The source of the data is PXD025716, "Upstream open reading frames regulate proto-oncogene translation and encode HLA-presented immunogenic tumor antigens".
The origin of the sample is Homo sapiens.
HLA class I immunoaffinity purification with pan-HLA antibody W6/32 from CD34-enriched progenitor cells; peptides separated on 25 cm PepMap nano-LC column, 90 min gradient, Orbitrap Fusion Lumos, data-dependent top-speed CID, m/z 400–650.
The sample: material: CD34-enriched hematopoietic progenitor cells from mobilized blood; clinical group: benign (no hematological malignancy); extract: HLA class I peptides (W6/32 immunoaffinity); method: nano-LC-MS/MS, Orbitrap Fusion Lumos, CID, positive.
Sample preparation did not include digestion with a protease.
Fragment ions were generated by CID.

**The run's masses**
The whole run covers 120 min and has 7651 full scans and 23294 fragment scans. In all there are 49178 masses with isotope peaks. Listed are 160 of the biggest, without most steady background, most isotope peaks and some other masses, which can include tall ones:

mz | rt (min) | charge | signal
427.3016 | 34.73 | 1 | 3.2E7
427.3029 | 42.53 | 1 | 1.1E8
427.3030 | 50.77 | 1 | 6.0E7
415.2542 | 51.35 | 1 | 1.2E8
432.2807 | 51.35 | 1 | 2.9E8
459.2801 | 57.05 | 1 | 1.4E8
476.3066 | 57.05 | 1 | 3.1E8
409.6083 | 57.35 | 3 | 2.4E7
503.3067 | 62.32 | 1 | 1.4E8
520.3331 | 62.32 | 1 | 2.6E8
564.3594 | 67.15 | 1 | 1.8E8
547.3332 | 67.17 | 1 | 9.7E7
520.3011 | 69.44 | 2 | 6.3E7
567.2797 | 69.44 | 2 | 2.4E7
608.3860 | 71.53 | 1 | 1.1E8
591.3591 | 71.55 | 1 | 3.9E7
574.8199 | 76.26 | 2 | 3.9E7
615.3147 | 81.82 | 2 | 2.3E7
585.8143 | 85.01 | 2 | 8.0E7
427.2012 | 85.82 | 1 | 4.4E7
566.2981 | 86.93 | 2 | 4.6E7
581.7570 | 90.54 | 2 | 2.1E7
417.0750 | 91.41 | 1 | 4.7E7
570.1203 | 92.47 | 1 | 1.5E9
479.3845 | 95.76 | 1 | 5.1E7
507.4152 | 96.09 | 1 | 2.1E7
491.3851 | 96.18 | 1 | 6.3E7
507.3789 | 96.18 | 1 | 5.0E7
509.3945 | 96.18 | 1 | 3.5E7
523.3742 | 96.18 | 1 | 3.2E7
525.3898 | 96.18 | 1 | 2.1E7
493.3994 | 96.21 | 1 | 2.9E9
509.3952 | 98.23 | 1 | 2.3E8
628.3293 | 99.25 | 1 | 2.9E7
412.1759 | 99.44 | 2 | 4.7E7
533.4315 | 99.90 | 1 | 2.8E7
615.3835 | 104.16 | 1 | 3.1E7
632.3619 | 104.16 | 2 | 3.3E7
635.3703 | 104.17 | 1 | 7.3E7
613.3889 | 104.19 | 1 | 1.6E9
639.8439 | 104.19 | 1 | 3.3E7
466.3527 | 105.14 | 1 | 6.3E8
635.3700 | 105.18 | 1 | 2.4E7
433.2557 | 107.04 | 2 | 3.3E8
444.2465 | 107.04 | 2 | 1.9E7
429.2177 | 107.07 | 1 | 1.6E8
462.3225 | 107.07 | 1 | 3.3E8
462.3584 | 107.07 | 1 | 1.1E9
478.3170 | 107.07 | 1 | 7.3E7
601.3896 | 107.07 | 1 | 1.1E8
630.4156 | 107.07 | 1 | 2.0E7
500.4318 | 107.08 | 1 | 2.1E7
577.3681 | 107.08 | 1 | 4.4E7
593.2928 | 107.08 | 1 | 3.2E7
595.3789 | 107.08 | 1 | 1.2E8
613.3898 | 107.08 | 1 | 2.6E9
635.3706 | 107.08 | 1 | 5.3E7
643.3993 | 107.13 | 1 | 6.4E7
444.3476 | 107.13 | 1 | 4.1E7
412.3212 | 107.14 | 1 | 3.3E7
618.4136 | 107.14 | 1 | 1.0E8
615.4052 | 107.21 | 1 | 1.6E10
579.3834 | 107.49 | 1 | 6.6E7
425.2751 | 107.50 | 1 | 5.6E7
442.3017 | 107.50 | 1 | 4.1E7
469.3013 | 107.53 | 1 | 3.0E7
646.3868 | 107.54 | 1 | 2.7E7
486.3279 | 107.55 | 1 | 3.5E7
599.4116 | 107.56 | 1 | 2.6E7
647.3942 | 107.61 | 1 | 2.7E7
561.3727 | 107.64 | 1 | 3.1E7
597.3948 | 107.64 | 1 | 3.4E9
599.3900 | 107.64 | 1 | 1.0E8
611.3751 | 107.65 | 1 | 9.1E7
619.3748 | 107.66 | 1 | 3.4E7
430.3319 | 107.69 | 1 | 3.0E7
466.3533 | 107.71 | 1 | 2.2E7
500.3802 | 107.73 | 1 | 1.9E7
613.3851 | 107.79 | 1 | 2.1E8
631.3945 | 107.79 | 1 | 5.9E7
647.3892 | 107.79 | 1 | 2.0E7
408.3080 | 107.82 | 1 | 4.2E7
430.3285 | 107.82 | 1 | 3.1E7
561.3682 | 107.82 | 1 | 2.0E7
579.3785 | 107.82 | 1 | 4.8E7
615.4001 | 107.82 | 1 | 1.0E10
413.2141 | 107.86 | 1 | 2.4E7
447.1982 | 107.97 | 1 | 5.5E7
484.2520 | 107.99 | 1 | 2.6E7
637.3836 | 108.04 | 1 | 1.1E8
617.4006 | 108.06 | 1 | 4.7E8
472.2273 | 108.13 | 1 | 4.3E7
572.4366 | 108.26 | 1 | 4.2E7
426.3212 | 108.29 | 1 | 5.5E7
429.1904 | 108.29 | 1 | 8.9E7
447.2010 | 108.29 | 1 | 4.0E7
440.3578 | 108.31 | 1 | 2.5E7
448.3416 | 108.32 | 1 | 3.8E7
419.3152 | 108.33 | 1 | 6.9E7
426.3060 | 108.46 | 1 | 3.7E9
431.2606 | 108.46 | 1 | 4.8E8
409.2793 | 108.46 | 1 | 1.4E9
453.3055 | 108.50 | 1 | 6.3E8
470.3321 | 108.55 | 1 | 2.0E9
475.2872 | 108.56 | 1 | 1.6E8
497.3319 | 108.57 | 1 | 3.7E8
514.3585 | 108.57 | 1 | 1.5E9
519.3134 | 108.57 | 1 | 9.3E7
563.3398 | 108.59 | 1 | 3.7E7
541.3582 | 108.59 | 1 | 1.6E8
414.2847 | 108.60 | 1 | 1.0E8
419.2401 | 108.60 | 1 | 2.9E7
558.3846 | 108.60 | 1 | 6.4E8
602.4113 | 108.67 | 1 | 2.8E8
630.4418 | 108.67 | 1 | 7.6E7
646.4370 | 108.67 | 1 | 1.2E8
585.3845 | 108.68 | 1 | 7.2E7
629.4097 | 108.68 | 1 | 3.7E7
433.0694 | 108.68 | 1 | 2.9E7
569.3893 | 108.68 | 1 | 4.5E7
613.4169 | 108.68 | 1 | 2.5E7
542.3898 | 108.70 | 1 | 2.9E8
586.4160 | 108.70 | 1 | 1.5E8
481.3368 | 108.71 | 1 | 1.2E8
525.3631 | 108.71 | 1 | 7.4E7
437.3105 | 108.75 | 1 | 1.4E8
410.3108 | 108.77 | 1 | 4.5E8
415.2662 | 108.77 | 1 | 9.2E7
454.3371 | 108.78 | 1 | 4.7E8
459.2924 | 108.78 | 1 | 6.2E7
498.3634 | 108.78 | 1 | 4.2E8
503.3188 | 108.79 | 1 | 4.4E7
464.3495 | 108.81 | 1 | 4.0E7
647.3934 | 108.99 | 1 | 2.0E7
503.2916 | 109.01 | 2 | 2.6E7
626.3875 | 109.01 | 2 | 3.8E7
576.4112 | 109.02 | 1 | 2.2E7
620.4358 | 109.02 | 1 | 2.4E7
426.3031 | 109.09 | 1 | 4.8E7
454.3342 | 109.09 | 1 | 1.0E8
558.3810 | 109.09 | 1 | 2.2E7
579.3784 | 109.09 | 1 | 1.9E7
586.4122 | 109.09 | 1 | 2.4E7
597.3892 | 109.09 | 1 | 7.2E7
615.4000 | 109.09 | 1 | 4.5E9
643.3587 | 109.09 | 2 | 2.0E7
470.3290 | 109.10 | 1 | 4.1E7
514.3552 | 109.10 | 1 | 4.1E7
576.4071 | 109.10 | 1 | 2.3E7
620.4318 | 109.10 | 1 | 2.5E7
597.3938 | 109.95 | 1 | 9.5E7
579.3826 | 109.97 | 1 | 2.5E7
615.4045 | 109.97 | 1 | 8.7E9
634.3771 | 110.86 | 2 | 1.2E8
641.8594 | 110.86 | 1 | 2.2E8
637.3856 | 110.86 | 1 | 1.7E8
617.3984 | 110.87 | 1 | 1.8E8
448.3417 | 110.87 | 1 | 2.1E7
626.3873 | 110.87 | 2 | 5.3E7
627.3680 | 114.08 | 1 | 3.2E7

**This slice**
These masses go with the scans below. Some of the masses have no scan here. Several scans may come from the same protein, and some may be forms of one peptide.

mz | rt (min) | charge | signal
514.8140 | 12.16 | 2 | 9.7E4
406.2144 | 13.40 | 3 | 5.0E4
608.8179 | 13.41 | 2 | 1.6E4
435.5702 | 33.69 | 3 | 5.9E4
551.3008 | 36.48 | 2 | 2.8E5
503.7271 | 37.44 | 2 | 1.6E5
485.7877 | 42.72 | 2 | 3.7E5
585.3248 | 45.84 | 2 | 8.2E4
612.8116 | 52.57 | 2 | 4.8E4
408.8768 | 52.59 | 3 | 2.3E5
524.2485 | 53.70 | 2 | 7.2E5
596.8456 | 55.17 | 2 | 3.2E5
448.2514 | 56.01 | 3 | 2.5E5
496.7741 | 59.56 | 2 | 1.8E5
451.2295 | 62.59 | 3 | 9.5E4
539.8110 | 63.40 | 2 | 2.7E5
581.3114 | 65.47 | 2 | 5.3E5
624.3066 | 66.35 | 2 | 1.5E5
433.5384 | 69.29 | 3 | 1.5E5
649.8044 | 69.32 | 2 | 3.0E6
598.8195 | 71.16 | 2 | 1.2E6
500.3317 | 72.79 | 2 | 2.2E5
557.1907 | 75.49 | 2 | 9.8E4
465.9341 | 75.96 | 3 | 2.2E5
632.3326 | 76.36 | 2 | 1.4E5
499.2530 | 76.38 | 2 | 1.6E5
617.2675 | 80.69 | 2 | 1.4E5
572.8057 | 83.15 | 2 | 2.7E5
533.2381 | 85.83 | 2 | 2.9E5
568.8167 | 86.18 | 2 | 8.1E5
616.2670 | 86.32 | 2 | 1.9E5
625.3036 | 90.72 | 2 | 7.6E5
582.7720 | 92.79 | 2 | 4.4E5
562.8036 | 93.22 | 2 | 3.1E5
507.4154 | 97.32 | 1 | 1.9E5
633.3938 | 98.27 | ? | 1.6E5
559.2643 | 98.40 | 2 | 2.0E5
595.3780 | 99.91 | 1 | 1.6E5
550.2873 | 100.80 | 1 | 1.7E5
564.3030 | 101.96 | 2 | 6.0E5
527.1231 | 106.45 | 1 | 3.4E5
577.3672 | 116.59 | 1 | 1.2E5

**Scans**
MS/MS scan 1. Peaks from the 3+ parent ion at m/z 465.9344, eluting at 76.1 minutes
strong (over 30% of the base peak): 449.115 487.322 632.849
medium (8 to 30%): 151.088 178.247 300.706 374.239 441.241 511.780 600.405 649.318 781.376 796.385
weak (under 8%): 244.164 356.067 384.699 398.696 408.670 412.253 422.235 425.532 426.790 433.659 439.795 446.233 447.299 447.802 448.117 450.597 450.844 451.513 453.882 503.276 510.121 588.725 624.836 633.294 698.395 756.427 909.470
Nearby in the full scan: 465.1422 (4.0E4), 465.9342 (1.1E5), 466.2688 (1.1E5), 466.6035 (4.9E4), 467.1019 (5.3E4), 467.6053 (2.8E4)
Peak labels: 244.164 (y4²⁺); 300.706 (y5²⁺); 374.239 (y3); 398.696 (b6²⁺); 446.233 (b7-H2O²⁺); 487.322 (y4); 511.780 (b8²⁺); 600.405 (y5); 632.849 (b10²⁺); 649.318 (b5); 698.395 (precursor²⁺); 796.385 (b6); 909.470 (b7)
Candidates, best first:
* KYLDEFLLNKI (confidence 99%)

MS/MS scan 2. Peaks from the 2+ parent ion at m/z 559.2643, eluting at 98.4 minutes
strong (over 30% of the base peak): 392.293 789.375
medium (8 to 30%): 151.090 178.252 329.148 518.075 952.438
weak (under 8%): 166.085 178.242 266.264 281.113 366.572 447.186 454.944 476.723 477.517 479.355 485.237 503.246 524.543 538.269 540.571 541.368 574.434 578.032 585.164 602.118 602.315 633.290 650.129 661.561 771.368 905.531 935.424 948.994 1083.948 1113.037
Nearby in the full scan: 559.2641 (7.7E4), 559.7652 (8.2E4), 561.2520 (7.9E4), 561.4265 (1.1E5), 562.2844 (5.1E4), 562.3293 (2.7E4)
Peak labels: 166.085 (y1); 329.148 (y2); 485.237 (y4); 633.290 (b5); 771.368 (b7-H2O); 789.375 (b7); 952.438 (b8)
Candidates, best first:
* QEFDIGVYF (confidence 90%)

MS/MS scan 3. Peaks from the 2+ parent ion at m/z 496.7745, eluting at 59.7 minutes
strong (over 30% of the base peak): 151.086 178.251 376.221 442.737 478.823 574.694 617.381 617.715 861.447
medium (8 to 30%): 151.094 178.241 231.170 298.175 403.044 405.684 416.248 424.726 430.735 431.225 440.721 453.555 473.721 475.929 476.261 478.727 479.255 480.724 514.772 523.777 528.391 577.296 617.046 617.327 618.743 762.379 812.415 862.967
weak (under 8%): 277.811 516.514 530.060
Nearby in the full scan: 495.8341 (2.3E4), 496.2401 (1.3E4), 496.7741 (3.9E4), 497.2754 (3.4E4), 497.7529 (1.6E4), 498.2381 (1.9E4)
Peak labels: 231.170 (y2); 376.221 (b3); 416.248 (y4); 577.296 (b5); 617.327 (y6); 762.379 (b7); 861.447 (b8)
Candidates, best first:
* VYISNGQVL (confidence 98%)

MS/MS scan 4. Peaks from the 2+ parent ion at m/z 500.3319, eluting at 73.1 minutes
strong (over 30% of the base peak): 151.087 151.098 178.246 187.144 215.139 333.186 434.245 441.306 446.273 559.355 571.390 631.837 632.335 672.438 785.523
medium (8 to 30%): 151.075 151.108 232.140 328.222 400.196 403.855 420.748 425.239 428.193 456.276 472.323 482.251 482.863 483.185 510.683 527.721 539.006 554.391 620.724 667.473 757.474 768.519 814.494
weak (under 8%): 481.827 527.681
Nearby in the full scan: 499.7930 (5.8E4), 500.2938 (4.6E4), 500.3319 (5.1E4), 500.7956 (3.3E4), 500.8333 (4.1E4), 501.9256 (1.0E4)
Peak labels: 187.144 (a2); 215.139 (b2); 232.140 (y2); 328.222 (b3); 333.186 (y3); 441.306 (b4); 446.273 (y4); 554.391 (b5); 559.355 (y5); 667.473 (b6); 672.438 (y6); 768.519 (b7); 785.523 (y7)
Candidates, best first:
* TILIILTGR (confidence 99%)
Apparently also in the isolation window: SPGWVRLAL (2+, m/z 499.79): 428.193 (b4); 472.323 (y4); 571.390 (y5); 757.474 (y6); 814.494 (y7)

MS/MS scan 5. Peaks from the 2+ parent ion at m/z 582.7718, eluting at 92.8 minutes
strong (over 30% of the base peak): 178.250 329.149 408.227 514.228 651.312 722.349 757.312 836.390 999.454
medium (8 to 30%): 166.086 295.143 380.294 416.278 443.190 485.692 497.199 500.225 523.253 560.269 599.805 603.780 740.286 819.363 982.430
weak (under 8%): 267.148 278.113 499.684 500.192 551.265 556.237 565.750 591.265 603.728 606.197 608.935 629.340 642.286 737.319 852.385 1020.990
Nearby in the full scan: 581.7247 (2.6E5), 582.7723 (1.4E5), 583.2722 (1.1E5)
Peak labels: 166.086 (y1); 267.148 (a2); 278.113 (internal-NY); 295.143 (b2); 329.149 (y2); 408.227 (b3); 443.190 (y3); 497.199 (y4-NH3); 514.228 (y4); 523.253 (b4); 642.286 (y5); 651.312 (b5); 722.349 (b6); 740.286 (y6-NH3); 757.312 (y6); 819.363 (b7-NH3); 836.390 (b7); 852.385 (y7-H2O); 982.430 (b8-NH3); 999.454 (b8)
Candidates, best first:
* FFIDQANYF (confidence 99%)

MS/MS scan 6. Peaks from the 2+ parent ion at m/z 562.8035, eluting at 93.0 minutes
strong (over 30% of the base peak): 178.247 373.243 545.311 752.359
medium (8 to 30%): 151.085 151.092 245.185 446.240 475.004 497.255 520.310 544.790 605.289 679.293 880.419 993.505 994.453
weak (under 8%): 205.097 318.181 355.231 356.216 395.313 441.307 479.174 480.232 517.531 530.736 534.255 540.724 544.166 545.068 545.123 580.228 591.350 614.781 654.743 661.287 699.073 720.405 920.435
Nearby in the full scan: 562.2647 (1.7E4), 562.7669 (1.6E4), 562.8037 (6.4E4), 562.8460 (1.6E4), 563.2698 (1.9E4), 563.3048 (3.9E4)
Peak labels: 245.185 (y2); 355.231 (y3-H2O); 356.216 (y3-NH3); 373.243 (y3); 520.310 (y4); 534.255 (b4); 591.350 (y5); 605.289 (b5); 752.359 (b6); 880.419 (b7); 993.505 (b8)
Candidates, best first:
* LYEQAFQLL (confidence 99%)
Apparently also in the isolation window: SEDFTVQLW (2+, m/z 562.77): 205.097 (y1); 318.181 (y2); 446.240 (y3); 479.174 (b4); 545.311 (y4); 580.228 (b5); 679.293 (b6); 920.435 (b8)

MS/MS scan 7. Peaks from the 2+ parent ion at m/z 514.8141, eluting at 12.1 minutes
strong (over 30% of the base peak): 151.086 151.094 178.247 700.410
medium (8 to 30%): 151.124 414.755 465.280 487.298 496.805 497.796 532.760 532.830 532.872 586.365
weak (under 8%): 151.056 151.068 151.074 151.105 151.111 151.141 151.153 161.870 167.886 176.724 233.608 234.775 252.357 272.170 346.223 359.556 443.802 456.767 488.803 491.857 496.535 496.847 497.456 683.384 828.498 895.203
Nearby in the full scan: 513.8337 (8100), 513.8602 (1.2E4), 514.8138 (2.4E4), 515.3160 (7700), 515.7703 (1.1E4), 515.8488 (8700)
Peak labels: 272.170 (y2); 414.755 (y7²⁺); 456.767 (y8-NH3²⁺); 465.280 (y8²⁺); 487.298 (y4); 586.365 (y5); 683.384 (y6-NH3); 700.410 (y6); 828.498 (y7)
Candidates, best first:
* VTKNVSKPR (confidence 99%)

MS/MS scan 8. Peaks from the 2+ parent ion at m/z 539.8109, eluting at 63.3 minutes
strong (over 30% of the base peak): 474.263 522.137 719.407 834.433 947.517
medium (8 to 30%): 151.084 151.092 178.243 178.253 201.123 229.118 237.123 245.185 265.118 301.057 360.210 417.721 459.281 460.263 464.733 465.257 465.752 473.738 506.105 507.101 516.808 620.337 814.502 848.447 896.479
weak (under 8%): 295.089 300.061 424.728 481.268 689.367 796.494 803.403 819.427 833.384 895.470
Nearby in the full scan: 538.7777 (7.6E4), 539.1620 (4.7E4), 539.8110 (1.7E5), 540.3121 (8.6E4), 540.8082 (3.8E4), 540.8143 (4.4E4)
Peak labels: 201.123 (internal-DL-CO); 229.118 (internal-DL); 237.123 (a2); 245.185 (y2); 265.118 (b2); 360.210 (y3); 417.721 (b7²⁺); 459.281 (y4); 465.257 (b8-H2O²⁺); 465.752 (b8-NH3²⁺); 474.263 (b8²⁺); 620.337 (b5); 719.407 (b6); 796.494 (y7-H2O); 814.502 (y7); 834.433 (b7); 947.517 (b8)
Candidates, best first:
* TYKQVVDLI (confidence 99%)

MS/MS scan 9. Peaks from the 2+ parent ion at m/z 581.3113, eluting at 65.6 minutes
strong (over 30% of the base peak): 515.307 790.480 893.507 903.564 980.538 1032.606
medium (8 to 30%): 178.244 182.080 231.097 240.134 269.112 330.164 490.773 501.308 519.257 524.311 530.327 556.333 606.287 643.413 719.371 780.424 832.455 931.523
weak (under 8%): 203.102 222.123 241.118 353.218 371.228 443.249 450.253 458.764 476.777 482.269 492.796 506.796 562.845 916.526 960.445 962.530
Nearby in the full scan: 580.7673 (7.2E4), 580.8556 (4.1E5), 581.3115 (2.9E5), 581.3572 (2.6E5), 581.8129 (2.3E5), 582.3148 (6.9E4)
Peak labels: 182.080 (y1); 203.102 (a2); 231.097 (b2); 269.112 (y2); 330.164 (b3); 443.249 (b4); 490.773 (b9²⁺); 519.257 (y4); 556.333 (b5); 606.287 (y5); 719.371 (y6); 780.424 (b7); 832.455 (y7); 893.507 (b8); 931.523 (y8); 962.530 (b9-H2O); 980.538 (b9)
Candidates, best first:
* TEVLLSHLSY (confidence 99%)
Apparently also in the isolation window: KEIFLRELI (2+, m/z 580.86): 371.228 (b3); 530.327 (y4); 643.413 (y5); 790.480 (y6); 903.564 (y7); 916.526 (b7); 1032.606 (y8)

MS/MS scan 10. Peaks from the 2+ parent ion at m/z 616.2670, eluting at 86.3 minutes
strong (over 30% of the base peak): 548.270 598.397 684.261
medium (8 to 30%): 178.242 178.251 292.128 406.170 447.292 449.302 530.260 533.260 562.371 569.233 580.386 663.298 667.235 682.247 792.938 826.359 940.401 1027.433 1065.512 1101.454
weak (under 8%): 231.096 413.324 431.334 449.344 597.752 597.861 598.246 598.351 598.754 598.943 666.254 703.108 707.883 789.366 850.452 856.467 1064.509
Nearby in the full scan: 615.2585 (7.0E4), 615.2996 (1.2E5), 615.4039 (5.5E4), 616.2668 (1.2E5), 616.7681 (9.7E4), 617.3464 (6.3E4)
Peak labels: 231.096 (b2); 292.128 (y2); 406.170 (y3); 530.260 (b5-H2O); 548.270 (b5); 569.233 (y4); 663.298 (b6); 666.254 (y5-H2O); 667.235 (y5-NH3); 684.261 (y5); 826.359 (b7); 940.401 (b8); 1027.433 (b9)
Candidates, best first:
* TEFGIDYNSW (confidence 99%)

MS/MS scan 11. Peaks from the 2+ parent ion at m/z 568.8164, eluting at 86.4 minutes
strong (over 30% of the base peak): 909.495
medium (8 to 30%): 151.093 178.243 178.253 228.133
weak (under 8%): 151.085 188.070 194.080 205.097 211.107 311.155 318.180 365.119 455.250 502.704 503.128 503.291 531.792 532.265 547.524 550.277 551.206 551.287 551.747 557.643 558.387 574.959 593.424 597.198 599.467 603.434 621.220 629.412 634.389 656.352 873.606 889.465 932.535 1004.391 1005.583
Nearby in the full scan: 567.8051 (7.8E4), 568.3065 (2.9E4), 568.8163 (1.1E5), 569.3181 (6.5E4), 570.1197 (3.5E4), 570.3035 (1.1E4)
Peak labels: 205.097 (y1); 211.107 (b2-NH3); 228.133 (b2); 318.180 (y2); 455.250 (y7²⁺); 909.495 (y7); 932.535 (b8)
Candidates, best first:
* VQPPHLFLW (confidence 90%)

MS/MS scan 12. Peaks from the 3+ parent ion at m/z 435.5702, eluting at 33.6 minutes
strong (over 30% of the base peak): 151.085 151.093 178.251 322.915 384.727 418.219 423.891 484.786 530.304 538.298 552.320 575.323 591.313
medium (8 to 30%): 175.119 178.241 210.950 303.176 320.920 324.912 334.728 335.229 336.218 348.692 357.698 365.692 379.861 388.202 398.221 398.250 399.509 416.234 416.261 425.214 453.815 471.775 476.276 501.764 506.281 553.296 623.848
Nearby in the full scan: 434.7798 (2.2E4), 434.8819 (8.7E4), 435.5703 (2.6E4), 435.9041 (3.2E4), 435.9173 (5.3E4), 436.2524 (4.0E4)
Peak labels: 175.119 (y1); 303.176 (y2); 348.692 (y6-H2O²⁺); 357.698 (y6²⁺); 388.202 (b7²⁺); 398.250 (y3-H2O); 416.261 (y3); 501.764 (b9²⁺); 530.304 (y4); 591.313 (b5)
Candidates, best first:
* KVFTDPSNLQR (confidence 99%)

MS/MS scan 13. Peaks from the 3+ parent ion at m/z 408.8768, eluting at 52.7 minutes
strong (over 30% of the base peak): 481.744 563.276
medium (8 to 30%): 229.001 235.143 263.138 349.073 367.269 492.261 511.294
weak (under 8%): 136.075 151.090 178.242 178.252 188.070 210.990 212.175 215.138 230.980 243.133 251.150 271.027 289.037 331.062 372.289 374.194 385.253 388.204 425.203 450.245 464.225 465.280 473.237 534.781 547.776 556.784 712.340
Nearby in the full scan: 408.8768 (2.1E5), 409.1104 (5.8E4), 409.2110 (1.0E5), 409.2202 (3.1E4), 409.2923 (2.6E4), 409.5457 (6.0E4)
Peak labels: 136.075 (imm Y); 235.143 (a2); 251.150 (internal-LH); 263.138 (b2); 425.203 (y6²⁺); 450.245 (y3); 481.744 (y7²⁺); 563.276 (y8²⁺); 712.340 (y5)
Candidates, best first:
* VYLHDFQRF (confidence 99%)

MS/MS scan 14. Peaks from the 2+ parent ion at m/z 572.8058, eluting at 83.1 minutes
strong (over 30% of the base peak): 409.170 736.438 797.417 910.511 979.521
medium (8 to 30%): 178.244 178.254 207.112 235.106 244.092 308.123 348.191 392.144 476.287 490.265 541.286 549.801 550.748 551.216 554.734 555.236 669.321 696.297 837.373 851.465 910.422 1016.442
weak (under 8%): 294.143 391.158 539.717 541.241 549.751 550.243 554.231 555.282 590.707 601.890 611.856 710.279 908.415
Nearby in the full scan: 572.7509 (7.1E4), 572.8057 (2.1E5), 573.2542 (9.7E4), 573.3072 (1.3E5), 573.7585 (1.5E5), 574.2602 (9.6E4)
Peak labels: 207.112 (a2); 235.106 (b2); 244.092 (internal-DQ); 294.143 (y2); 348.191 (b3); 391.158 (y3-H2O); 392.144 (y3-NH3); 409.170 (y3); 476.287 (b4); 490.265 (b8²⁺); 669.321 (y5); 736.438 (b6); 797.417 (y6); 851.465 (b7); 979.521 (b8)
Candidates, best first:
* AYLKFLDQF (confidence 99%)

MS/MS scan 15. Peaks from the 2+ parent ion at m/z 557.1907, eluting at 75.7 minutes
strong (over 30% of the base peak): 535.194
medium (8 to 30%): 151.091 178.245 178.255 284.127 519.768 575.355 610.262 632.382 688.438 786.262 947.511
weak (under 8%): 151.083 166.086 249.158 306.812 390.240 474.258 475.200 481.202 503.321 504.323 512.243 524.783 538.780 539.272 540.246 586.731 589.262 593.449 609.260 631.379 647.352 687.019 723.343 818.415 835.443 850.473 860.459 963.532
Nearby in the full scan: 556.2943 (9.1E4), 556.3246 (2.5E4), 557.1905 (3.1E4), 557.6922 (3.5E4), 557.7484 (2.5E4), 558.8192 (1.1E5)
Peak labels: no ion series assigned
Candidates, best first: no confident match
A peptide near this m/z would explain some peaks: LYIIQNNSF (2+, m/z 556.29): 166.086 (y1); 390.240 (b3); 481.202 (y4); 503.321 (b4); 609.260 (y5); 631.379 (b5)

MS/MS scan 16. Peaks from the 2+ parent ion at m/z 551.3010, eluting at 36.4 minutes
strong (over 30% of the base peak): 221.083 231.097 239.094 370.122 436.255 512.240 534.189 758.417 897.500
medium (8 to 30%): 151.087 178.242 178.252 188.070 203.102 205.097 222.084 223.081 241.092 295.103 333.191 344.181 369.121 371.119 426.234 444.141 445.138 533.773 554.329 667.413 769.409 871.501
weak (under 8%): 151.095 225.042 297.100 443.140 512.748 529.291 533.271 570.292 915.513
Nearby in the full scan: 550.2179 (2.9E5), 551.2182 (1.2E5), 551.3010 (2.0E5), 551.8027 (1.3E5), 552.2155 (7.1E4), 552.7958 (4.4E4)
Peak labels: 203.102 (a2); 205.097 (y1); 231.097 (b2); 333.191 (y2); 344.181 (b3); 426.234 (internal-PKAE); 436.255 (y7²⁺); 533.271 (y4); 554.329 (internal-PKAEK); 758.417 (y6); 769.409 (b7); 871.501 (y7); 897.500 (b8)
Candidates, best first:
* TELPKAEKW (confidence 99%)

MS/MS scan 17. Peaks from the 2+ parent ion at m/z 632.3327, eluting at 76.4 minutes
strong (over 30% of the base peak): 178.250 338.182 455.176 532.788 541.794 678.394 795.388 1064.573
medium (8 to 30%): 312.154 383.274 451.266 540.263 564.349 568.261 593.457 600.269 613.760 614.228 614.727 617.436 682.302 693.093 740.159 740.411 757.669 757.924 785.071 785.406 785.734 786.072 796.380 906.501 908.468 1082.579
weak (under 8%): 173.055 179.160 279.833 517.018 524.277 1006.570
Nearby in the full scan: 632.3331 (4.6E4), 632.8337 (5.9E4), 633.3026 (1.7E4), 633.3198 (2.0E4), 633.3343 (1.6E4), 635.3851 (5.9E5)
Peak labels: 338.182 (y2); 383.274 (internal-LLR); 451.266 (y3); 455.176 (b4-H2O); 532.788 (b9-H2O²⁺); 541.794 (b9²⁺); 564.349 (y4); 568.261 (b5-H2O); 678.394 (y5); 682.302 (b6-H2O); 795.388 (b7-H2O); 906.501 (y7); 908.468 (b8-H2O); 1064.573 (b9-H2O); 1082.579 (b9)
Candidates, best first:
* EEVDLNLLRY (confidence 99%)

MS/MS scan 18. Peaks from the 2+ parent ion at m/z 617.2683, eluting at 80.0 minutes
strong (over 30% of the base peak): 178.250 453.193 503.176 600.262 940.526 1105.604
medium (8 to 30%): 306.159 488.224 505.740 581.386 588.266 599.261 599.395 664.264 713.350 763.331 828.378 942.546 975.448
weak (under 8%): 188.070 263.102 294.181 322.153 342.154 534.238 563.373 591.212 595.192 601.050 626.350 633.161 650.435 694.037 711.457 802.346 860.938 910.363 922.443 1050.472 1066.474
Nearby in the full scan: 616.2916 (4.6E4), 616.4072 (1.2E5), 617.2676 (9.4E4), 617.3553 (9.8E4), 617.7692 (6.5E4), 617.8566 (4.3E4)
Peak labels: 263.102 (internal-FD); 322.153 (y2); 453.193 (y3); 488.224 (y7²⁺); 503.176 (b4-H2O); 600.262 (y4); 713.350 (y5); 763.331 (b6-H2O); 828.378 (y6); 975.448 (y7); 1050.472 (b8-H2O)
Candidates, best first:
* EEFDLFMRM(+15.99) (confidence 80%)
* EEFDLFM(+15.99)RM (confidence 20%)
Localization is not certain.

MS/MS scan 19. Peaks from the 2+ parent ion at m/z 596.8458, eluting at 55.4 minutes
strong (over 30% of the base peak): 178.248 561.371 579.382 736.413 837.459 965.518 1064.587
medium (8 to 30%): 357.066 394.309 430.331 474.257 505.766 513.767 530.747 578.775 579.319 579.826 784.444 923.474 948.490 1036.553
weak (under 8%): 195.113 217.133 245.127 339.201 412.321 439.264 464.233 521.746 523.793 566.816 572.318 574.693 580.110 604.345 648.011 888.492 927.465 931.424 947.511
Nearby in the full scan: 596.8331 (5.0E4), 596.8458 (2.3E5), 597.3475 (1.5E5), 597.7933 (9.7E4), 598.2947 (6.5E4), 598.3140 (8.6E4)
Peak labels: 217.133 (internal-FP-CO); 245.127 (internal-FP); 339.201 (b3-NH3); 439.264 (b4-H2O); 474.257 (y8-H2O²⁺); 523.793 (y9-H2O²⁺); 572.318 (y5-NH3); 604.345 (b5); 736.413 (y6); 837.459 (y7); 947.511 (y8-H2O); 948.490 (y8-NH3); 965.518 (y8); 1064.587 (y9)
Candidates, best first:
* KVQTFPFLGR (confidence 99%)

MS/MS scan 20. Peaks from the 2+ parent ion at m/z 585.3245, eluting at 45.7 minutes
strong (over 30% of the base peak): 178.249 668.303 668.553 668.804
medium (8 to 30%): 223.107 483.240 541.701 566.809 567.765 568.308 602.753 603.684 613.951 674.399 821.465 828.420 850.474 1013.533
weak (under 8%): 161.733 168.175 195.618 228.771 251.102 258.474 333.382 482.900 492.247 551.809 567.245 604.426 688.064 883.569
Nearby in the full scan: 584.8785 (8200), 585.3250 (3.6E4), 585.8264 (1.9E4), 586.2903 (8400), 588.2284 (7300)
Peak labels: 674.399 (b6); 821.465 (b7); 850.474 (y8); 1013.533 (y9)
Candidates, best first:
* RYAGLLFSSR (confidence 90%)

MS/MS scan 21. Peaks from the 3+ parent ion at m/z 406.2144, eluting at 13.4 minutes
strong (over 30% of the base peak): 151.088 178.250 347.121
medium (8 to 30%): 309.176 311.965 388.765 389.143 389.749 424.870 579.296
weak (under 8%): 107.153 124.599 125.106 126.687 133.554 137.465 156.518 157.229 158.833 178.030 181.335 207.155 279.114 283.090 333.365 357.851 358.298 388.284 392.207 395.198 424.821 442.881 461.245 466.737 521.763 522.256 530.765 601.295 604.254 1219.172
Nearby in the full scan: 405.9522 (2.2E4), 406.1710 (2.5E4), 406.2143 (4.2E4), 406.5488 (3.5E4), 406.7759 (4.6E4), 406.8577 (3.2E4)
Peak labels: 309.176 (y5²⁺); 461.245 (y4); 466.737 (y7²⁺); 521.763 (b8²⁺); 522.256 (y8-NH3²⁺); 530.765 (y8²⁺)
Candidates, best first:
* RQWERAQSR (confidence 90%)

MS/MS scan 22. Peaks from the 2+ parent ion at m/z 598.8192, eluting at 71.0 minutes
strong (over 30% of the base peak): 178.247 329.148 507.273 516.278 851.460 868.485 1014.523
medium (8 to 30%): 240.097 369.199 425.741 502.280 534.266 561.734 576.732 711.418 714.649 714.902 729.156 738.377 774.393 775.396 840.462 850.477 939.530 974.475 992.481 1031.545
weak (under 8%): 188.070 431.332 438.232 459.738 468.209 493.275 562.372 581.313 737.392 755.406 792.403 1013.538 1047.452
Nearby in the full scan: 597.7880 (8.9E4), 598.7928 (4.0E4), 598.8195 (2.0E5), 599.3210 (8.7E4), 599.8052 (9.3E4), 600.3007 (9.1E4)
Peak labels: 240.097 (b2-H2O); 329.148 (y2); 369.199 (b6-H2O²⁺); 425.741 (b7-H2O²⁺); 468.209 (b4-H2O); 507.273 (b8-H2O²⁺); 516.278 (b8²⁺); 711.418 (y5); 737.392 (b6-H2O); 738.377 (b6-NH3); 755.406 (b6); 840.462 (y6); 850.477 (b7-H2O); 851.460 (b7-NH3); 868.485 (b7); 939.530 (y7); 1013.538 (b8-H2O); 1014.523 (b8-NH3); 1031.545 (b8)
Candidates, best first:
* QEVERILYF (confidence 99%)

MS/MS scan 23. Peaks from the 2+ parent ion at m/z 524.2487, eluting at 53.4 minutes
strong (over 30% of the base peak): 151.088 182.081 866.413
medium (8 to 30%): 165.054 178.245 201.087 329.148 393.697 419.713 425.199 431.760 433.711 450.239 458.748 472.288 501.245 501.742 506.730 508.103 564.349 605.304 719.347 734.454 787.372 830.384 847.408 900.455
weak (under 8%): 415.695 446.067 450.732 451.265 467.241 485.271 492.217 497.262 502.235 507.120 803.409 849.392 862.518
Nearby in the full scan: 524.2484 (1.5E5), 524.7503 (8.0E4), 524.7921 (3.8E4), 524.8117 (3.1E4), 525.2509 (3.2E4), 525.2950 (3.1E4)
Peak labels: 182.081 (y1); 201.087 (b2); 329.148 (y2); 415.695 (y7-NH3²⁺); 425.199 (b8-NH3²⁺); 433.711 (b8²⁺); 492.217 (b5); 605.304 (b6); 719.347 (b7); 830.384 (y7-NH3); 847.408 (y7); 849.392 (b8-NH3); 866.413 (b8)
Candidates, best first:
* AEGPHINFY (confidence 99%)
Apparently also in the isolation window: SVQGIIIYR (2+, m/z 524.81): 451.265 (y3); 485.271 (b5); 564.349 (y4); 734.454 (y6); 862.518 (y7)

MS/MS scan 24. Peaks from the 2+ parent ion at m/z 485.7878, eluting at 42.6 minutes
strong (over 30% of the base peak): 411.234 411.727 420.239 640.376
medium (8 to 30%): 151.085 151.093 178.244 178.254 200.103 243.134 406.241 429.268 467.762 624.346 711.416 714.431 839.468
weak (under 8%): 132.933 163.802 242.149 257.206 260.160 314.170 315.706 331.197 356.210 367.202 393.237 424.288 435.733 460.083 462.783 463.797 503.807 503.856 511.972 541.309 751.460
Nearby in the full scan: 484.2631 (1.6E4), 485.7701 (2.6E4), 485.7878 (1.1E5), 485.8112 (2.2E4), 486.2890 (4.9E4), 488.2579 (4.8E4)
Peak labels: 200.103 (internal-AQ); 242.149 (y2-H2O); 243.134 (y2-NH3); 260.160 (y2); 314.170 (y3-NH3); 331.197 (y3); 356.210 (b7²⁺); 411.234 (b8-H2O²⁺); 411.727 (b8-NH3²⁺); 420.239 (b8²⁺); 541.309 (b5); 640.376 (b6); 711.416 (b7); 839.468 (b8)
Candidates, best first:
* SPRVTVAQL (confidence 50%)
* VRTPSVAQI (confidence 30%)
More than one sequence is compatible with the scan.

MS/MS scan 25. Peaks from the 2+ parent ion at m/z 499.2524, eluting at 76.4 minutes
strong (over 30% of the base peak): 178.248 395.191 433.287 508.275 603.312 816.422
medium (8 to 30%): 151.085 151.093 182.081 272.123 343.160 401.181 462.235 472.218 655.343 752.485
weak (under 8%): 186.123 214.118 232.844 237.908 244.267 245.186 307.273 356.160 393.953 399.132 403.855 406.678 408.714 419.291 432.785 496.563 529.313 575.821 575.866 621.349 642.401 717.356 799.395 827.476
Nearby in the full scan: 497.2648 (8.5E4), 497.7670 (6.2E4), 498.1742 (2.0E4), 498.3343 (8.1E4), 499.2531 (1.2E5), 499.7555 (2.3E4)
Peak labels: 182.081 (y1); 186.123 (internal-NV-CO); 214.118 (internal-NV); 272.123 (b3); 343.160 (b4); 395.191 (y3); 472.218 (b5-H2O); 508.275 (y4); 603.312 (b6); 655.343 (y5); 717.356 (b7); 799.395 (b8-NH3); 816.422 (b8)
Candidates, best first:
* AEAAFLNVY (confidence 99%)

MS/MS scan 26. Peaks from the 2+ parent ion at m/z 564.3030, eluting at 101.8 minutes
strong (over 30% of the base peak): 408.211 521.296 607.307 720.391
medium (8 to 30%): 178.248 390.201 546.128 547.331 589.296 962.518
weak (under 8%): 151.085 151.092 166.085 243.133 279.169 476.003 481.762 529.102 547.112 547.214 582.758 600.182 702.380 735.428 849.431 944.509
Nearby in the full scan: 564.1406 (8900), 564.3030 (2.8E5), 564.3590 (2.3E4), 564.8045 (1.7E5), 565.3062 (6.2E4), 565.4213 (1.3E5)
Peak labels: 166.085 (y1); 243.133 (internal-IE); 279.169 (y2); 390.201 (y3-H2O); 408.211 (y3); 521.296 (y4); 589.296 (b5-H2O); 607.307 (b5); 702.380 (b6-H2O); 720.391 (b6); 735.428 (y6); 849.431 (b7); 944.509 (b8-H2O); 962.518 (b8)
Candidates, best first:
* TYQTIIELF (confidence 99%)

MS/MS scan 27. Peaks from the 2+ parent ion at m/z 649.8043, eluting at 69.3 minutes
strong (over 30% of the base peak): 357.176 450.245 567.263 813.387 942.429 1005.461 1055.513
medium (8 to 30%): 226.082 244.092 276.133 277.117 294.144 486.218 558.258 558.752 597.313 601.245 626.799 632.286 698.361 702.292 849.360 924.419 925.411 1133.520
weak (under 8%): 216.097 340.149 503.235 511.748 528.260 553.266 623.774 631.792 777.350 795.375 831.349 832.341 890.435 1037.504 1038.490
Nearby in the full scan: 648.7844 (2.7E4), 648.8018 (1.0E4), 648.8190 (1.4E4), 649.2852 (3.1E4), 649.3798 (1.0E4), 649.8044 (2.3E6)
Peak labels: 216.097 (a2); 226.082 (b2-H2O); 244.092 (b2); 276.133 (y2-H2O); 277.117 (y2-NH3); 294.144 (y2); 340.149 (b3-NH3); 357.176 (b3); 450.245 (y3); 486.218 (b4); 503.235 (b8²⁺); 528.260 (y8²⁺); 558.258 (b9-H2O²⁺); 558.752 (b9-NH3²⁺); 567.263 (b9²⁺); 597.313 (y4); 601.245 (b5); 698.361 (y5); 702.292 (b6); 795.375 (y6-H2O); 813.387 (y6); 831.349 (b7-H2O); 832.341 (b7-NH3); 849.360 (b7); 924.419 (y7-H2O); 925.411 (y7-NH3); 942.429 (y7); 1005.461 (b8); 1037.504 (y8-H2O); 1038.490 (y8-NH3); 1055.513 (y8); 1133.520 (b9)
Candidates, best first:
* NEIEDTFRQF (confidence 99%)

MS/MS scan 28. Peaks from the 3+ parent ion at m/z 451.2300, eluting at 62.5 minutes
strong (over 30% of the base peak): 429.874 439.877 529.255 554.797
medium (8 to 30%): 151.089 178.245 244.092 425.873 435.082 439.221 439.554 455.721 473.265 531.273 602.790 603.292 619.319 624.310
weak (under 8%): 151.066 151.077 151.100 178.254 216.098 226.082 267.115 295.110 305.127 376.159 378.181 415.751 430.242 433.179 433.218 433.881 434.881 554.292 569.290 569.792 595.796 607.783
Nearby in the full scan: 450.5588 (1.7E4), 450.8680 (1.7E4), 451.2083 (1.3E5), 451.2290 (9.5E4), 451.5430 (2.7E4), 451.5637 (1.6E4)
Peak labels: 216.098 (a2); 226.082 (b2-H2O); 244.092 (b2); 415.751 (y6²⁺); 473.265 (y7²⁺); 554.797 (y8²⁺); 619.319 (y9²⁺)
Candidates, best first:
* NEYDSLRLRW (confidence 90%)

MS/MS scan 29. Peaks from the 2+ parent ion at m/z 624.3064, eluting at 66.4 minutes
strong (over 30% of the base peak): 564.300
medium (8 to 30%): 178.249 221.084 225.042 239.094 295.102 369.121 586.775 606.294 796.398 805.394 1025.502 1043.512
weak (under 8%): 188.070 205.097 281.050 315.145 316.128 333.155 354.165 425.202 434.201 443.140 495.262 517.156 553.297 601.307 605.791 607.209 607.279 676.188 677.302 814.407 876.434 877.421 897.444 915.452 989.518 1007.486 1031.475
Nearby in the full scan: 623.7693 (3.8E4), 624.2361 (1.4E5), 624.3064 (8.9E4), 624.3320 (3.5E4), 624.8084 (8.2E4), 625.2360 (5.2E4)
Peak labels: 205.097 (y1); 315.145 (y2-H2O); 316.128 (y2-NH3); 333.155 (y2); 354.165 (b3-H2O); 425.202 (b4-H2O); 434.201 (y3); 495.262 (y8²⁺); 553.297 (b5-H2O); 677.302 (y5); 796.398 (b7-H2O); 805.394 (y6); 814.407 (b7); 876.434 (y7); 897.444 (b8-H2O); 915.452 (b8); 989.518 (y8); 1025.502 (b9-H2O); 1043.512 (b9)
Candidates, best first:
* EELAKGWTQW (confidence 99%)

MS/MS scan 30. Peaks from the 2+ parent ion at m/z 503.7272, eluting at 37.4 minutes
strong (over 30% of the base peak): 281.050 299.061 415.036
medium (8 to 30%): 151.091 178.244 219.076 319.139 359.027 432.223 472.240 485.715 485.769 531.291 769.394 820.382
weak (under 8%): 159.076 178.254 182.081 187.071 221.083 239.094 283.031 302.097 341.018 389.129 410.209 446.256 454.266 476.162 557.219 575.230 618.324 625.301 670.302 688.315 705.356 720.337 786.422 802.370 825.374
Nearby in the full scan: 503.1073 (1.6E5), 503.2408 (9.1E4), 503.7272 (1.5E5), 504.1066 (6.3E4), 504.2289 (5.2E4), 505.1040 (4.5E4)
Peak labels: 159.076 (a2); 182.081 (y1); 187.071 (b2); 302.097 (b3); 319.139 (y2); 389.129 (b4); 432.223 (y3); 476.162 (b5); 531.291 (y4); 557.219 (b6-H2O); 575.230 (b6); 618.324 (y5); 670.302 (b7-H2O); 688.315 (b7); 705.356 (y6); 802.370 (y7-H2O); 820.382 (y7); 825.374 (b8)
Candidates, best first:
* GEDSSVIHY (confidence 99%)

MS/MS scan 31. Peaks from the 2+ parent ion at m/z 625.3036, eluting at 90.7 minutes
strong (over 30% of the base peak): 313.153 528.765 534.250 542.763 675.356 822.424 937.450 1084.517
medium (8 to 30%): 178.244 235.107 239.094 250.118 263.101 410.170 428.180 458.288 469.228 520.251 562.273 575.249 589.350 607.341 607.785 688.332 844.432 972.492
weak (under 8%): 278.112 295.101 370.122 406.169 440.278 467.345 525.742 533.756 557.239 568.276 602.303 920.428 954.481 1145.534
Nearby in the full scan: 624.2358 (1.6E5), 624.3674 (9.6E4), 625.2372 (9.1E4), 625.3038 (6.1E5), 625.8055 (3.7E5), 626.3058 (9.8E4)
Peak labels: 235.107 (internal-FD-CO); 250.118 (a2); 263.101 (internal-FD); 278.112 (b2); 313.153 (y2); 406.169 (b3); 410.170 (y3-H2O); 428.180 (y3); 469.228 (b7²⁺); 533.756 (b8-H2O²⁺); 534.250 (b8-NH3²⁺); 542.763 (b8²⁺); 557.239 (y4-H2O); 562.273 (b4); 568.276 (y8²⁺); 575.249 (y4); 675.356 (b5); 688.332 (y5); 822.424 (b6); 844.432 (y6); 920.428 (b7-NH3); 937.450 (b7); 954.481 (y7-H2O); 972.492 (y7); 1084.517 (b8)
Candidates, best first:
* NYQRLFDFF (confidence 99%)

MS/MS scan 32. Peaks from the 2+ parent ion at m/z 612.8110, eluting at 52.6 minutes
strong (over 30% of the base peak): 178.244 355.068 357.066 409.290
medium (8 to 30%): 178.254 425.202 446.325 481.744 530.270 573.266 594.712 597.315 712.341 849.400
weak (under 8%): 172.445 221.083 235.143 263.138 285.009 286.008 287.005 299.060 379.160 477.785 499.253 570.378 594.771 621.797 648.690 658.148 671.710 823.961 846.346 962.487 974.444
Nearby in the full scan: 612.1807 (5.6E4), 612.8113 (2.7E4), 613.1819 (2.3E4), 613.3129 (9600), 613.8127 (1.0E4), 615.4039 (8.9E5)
The same neutral mass as scan 13, at another charge and at about the same time. The peaks in common include that scan's b2, y5, y6²⁺ and y7²⁺.
Peak labels: 235.143 (a2); 263.138 (b2); 425.202 (y6²⁺); 481.744 (y7²⁺); 530.270 (b8²⁺); 597.315 (y4); 712.341 (y5); 849.400 (y6); 962.487 (y7)
Candidates, best first:
* VYLHDFQRF (confidence 99%)

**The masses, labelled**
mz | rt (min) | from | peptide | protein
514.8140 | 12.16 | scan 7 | VTKNVSKPR | RPL36
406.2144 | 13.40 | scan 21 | RQWERAQSR | NBEAL2
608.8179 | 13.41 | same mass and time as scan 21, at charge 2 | RQWERAQSR | NBEAL2
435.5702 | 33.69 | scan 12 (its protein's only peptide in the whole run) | KVFTDPSNLQR | PRDM16 (or a close relative) (rests on one peptide)
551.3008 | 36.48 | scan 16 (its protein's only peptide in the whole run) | TELPKAEKW | ISY1 (rests on one peptide)
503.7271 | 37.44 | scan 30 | GEDSSVIHY | CHD4
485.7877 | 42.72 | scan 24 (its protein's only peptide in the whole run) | SPRVTVAQL (only a guess) | FAM86B1 (or a close relative), if the peptide is right (rests on one peptide)
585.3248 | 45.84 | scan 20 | RYAGLLFSSR | POLD1
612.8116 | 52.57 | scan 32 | VYLHDFQRF | PLCG2
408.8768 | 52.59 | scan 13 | VYLHDFQRF | PLCG2
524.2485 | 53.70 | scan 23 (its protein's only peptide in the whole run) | AEGPHINFY | ATP2A3 (rests on one peptide)
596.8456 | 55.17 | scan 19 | KVQTFPFLGR | POLD1
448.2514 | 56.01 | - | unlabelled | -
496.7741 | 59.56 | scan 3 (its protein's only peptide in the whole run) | VYISNGQVL | SELENOK (rests on one peptide)
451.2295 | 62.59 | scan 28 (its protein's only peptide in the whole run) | NEYDSLRLRW | NSUN3 (rests on one peptide)
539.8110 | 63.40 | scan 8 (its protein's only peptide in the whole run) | TYKQVVDLI | CYTIP (rests on one peptide)
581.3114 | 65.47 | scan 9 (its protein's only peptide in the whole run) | TEVLLSHLSY | FLI1 (rests on one peptide)
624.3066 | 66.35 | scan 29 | EELAKGWTQW | ESYT2
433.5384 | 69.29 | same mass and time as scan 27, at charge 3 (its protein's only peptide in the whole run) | NEIEDTFRQF | ATP6V1F (rests on one peptide)
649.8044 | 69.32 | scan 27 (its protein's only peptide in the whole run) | NEIEDTFRQF | ATP6V1F (rests on one peptide)
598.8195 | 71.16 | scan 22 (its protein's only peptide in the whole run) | QEVERILYF | KDM1B (rests on one peptide)
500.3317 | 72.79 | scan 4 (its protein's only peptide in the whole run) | TILIILTGR | RPL6 (rests on one peptide)
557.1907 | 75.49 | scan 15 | unlabelled | -
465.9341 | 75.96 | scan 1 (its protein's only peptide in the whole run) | KYLDEFLLNKI | MYO9B (rests on one peptide)
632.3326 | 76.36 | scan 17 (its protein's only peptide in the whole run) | EEVDLNLLRY | FREM1 (rests on one peptide)
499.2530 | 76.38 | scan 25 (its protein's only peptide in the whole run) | AEAAFLNVY | CUX1 (rests on one peptide)
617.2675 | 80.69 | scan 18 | EEFDLFMRM(+15.99) (site uncertain) | SMARCA2 (or a close relative)
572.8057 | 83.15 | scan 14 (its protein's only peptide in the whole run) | AYLKFLDQF | OVCA2 (rests on one peptide)
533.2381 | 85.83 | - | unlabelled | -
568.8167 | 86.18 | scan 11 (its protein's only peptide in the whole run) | VQPPHLFLW | KICS2 (rests on one peptide)
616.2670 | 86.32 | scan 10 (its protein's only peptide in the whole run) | TEFGIDYNSW | AAR2 (rests on one peptide)
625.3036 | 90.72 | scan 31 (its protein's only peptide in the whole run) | NYQRLFDFF | MAN2A2 (rests on one peptide)
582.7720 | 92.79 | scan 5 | FFIDQANYF | NBEAL2
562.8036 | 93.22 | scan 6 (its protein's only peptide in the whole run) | LYEQAFQLL | TRADD (rests on one peptide)
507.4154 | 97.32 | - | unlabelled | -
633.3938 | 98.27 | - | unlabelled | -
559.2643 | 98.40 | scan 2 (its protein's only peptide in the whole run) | QEFDIGVYF | PGM3 (rests on one peptide)
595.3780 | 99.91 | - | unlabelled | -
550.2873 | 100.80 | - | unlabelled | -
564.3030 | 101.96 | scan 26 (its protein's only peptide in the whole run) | TYQTIIELF | ARHGAP35 (rests on one peptide)
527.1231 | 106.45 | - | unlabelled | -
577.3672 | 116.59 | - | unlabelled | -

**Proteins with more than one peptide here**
- Scans 5 and 21: 2 peptides of Neurobeachin-like protein 2 (NBEAL2, Q6ZNJ1). These scans cover residues 1755-1763 and 1991-1999 of its 2754 residues.
- Scans 19 and 20: 2 peptides of DNA polymerase delta catalytic subunit (POLD1, P28340). These scans cover residues 414-423 and 808-817 of its 1107 residues.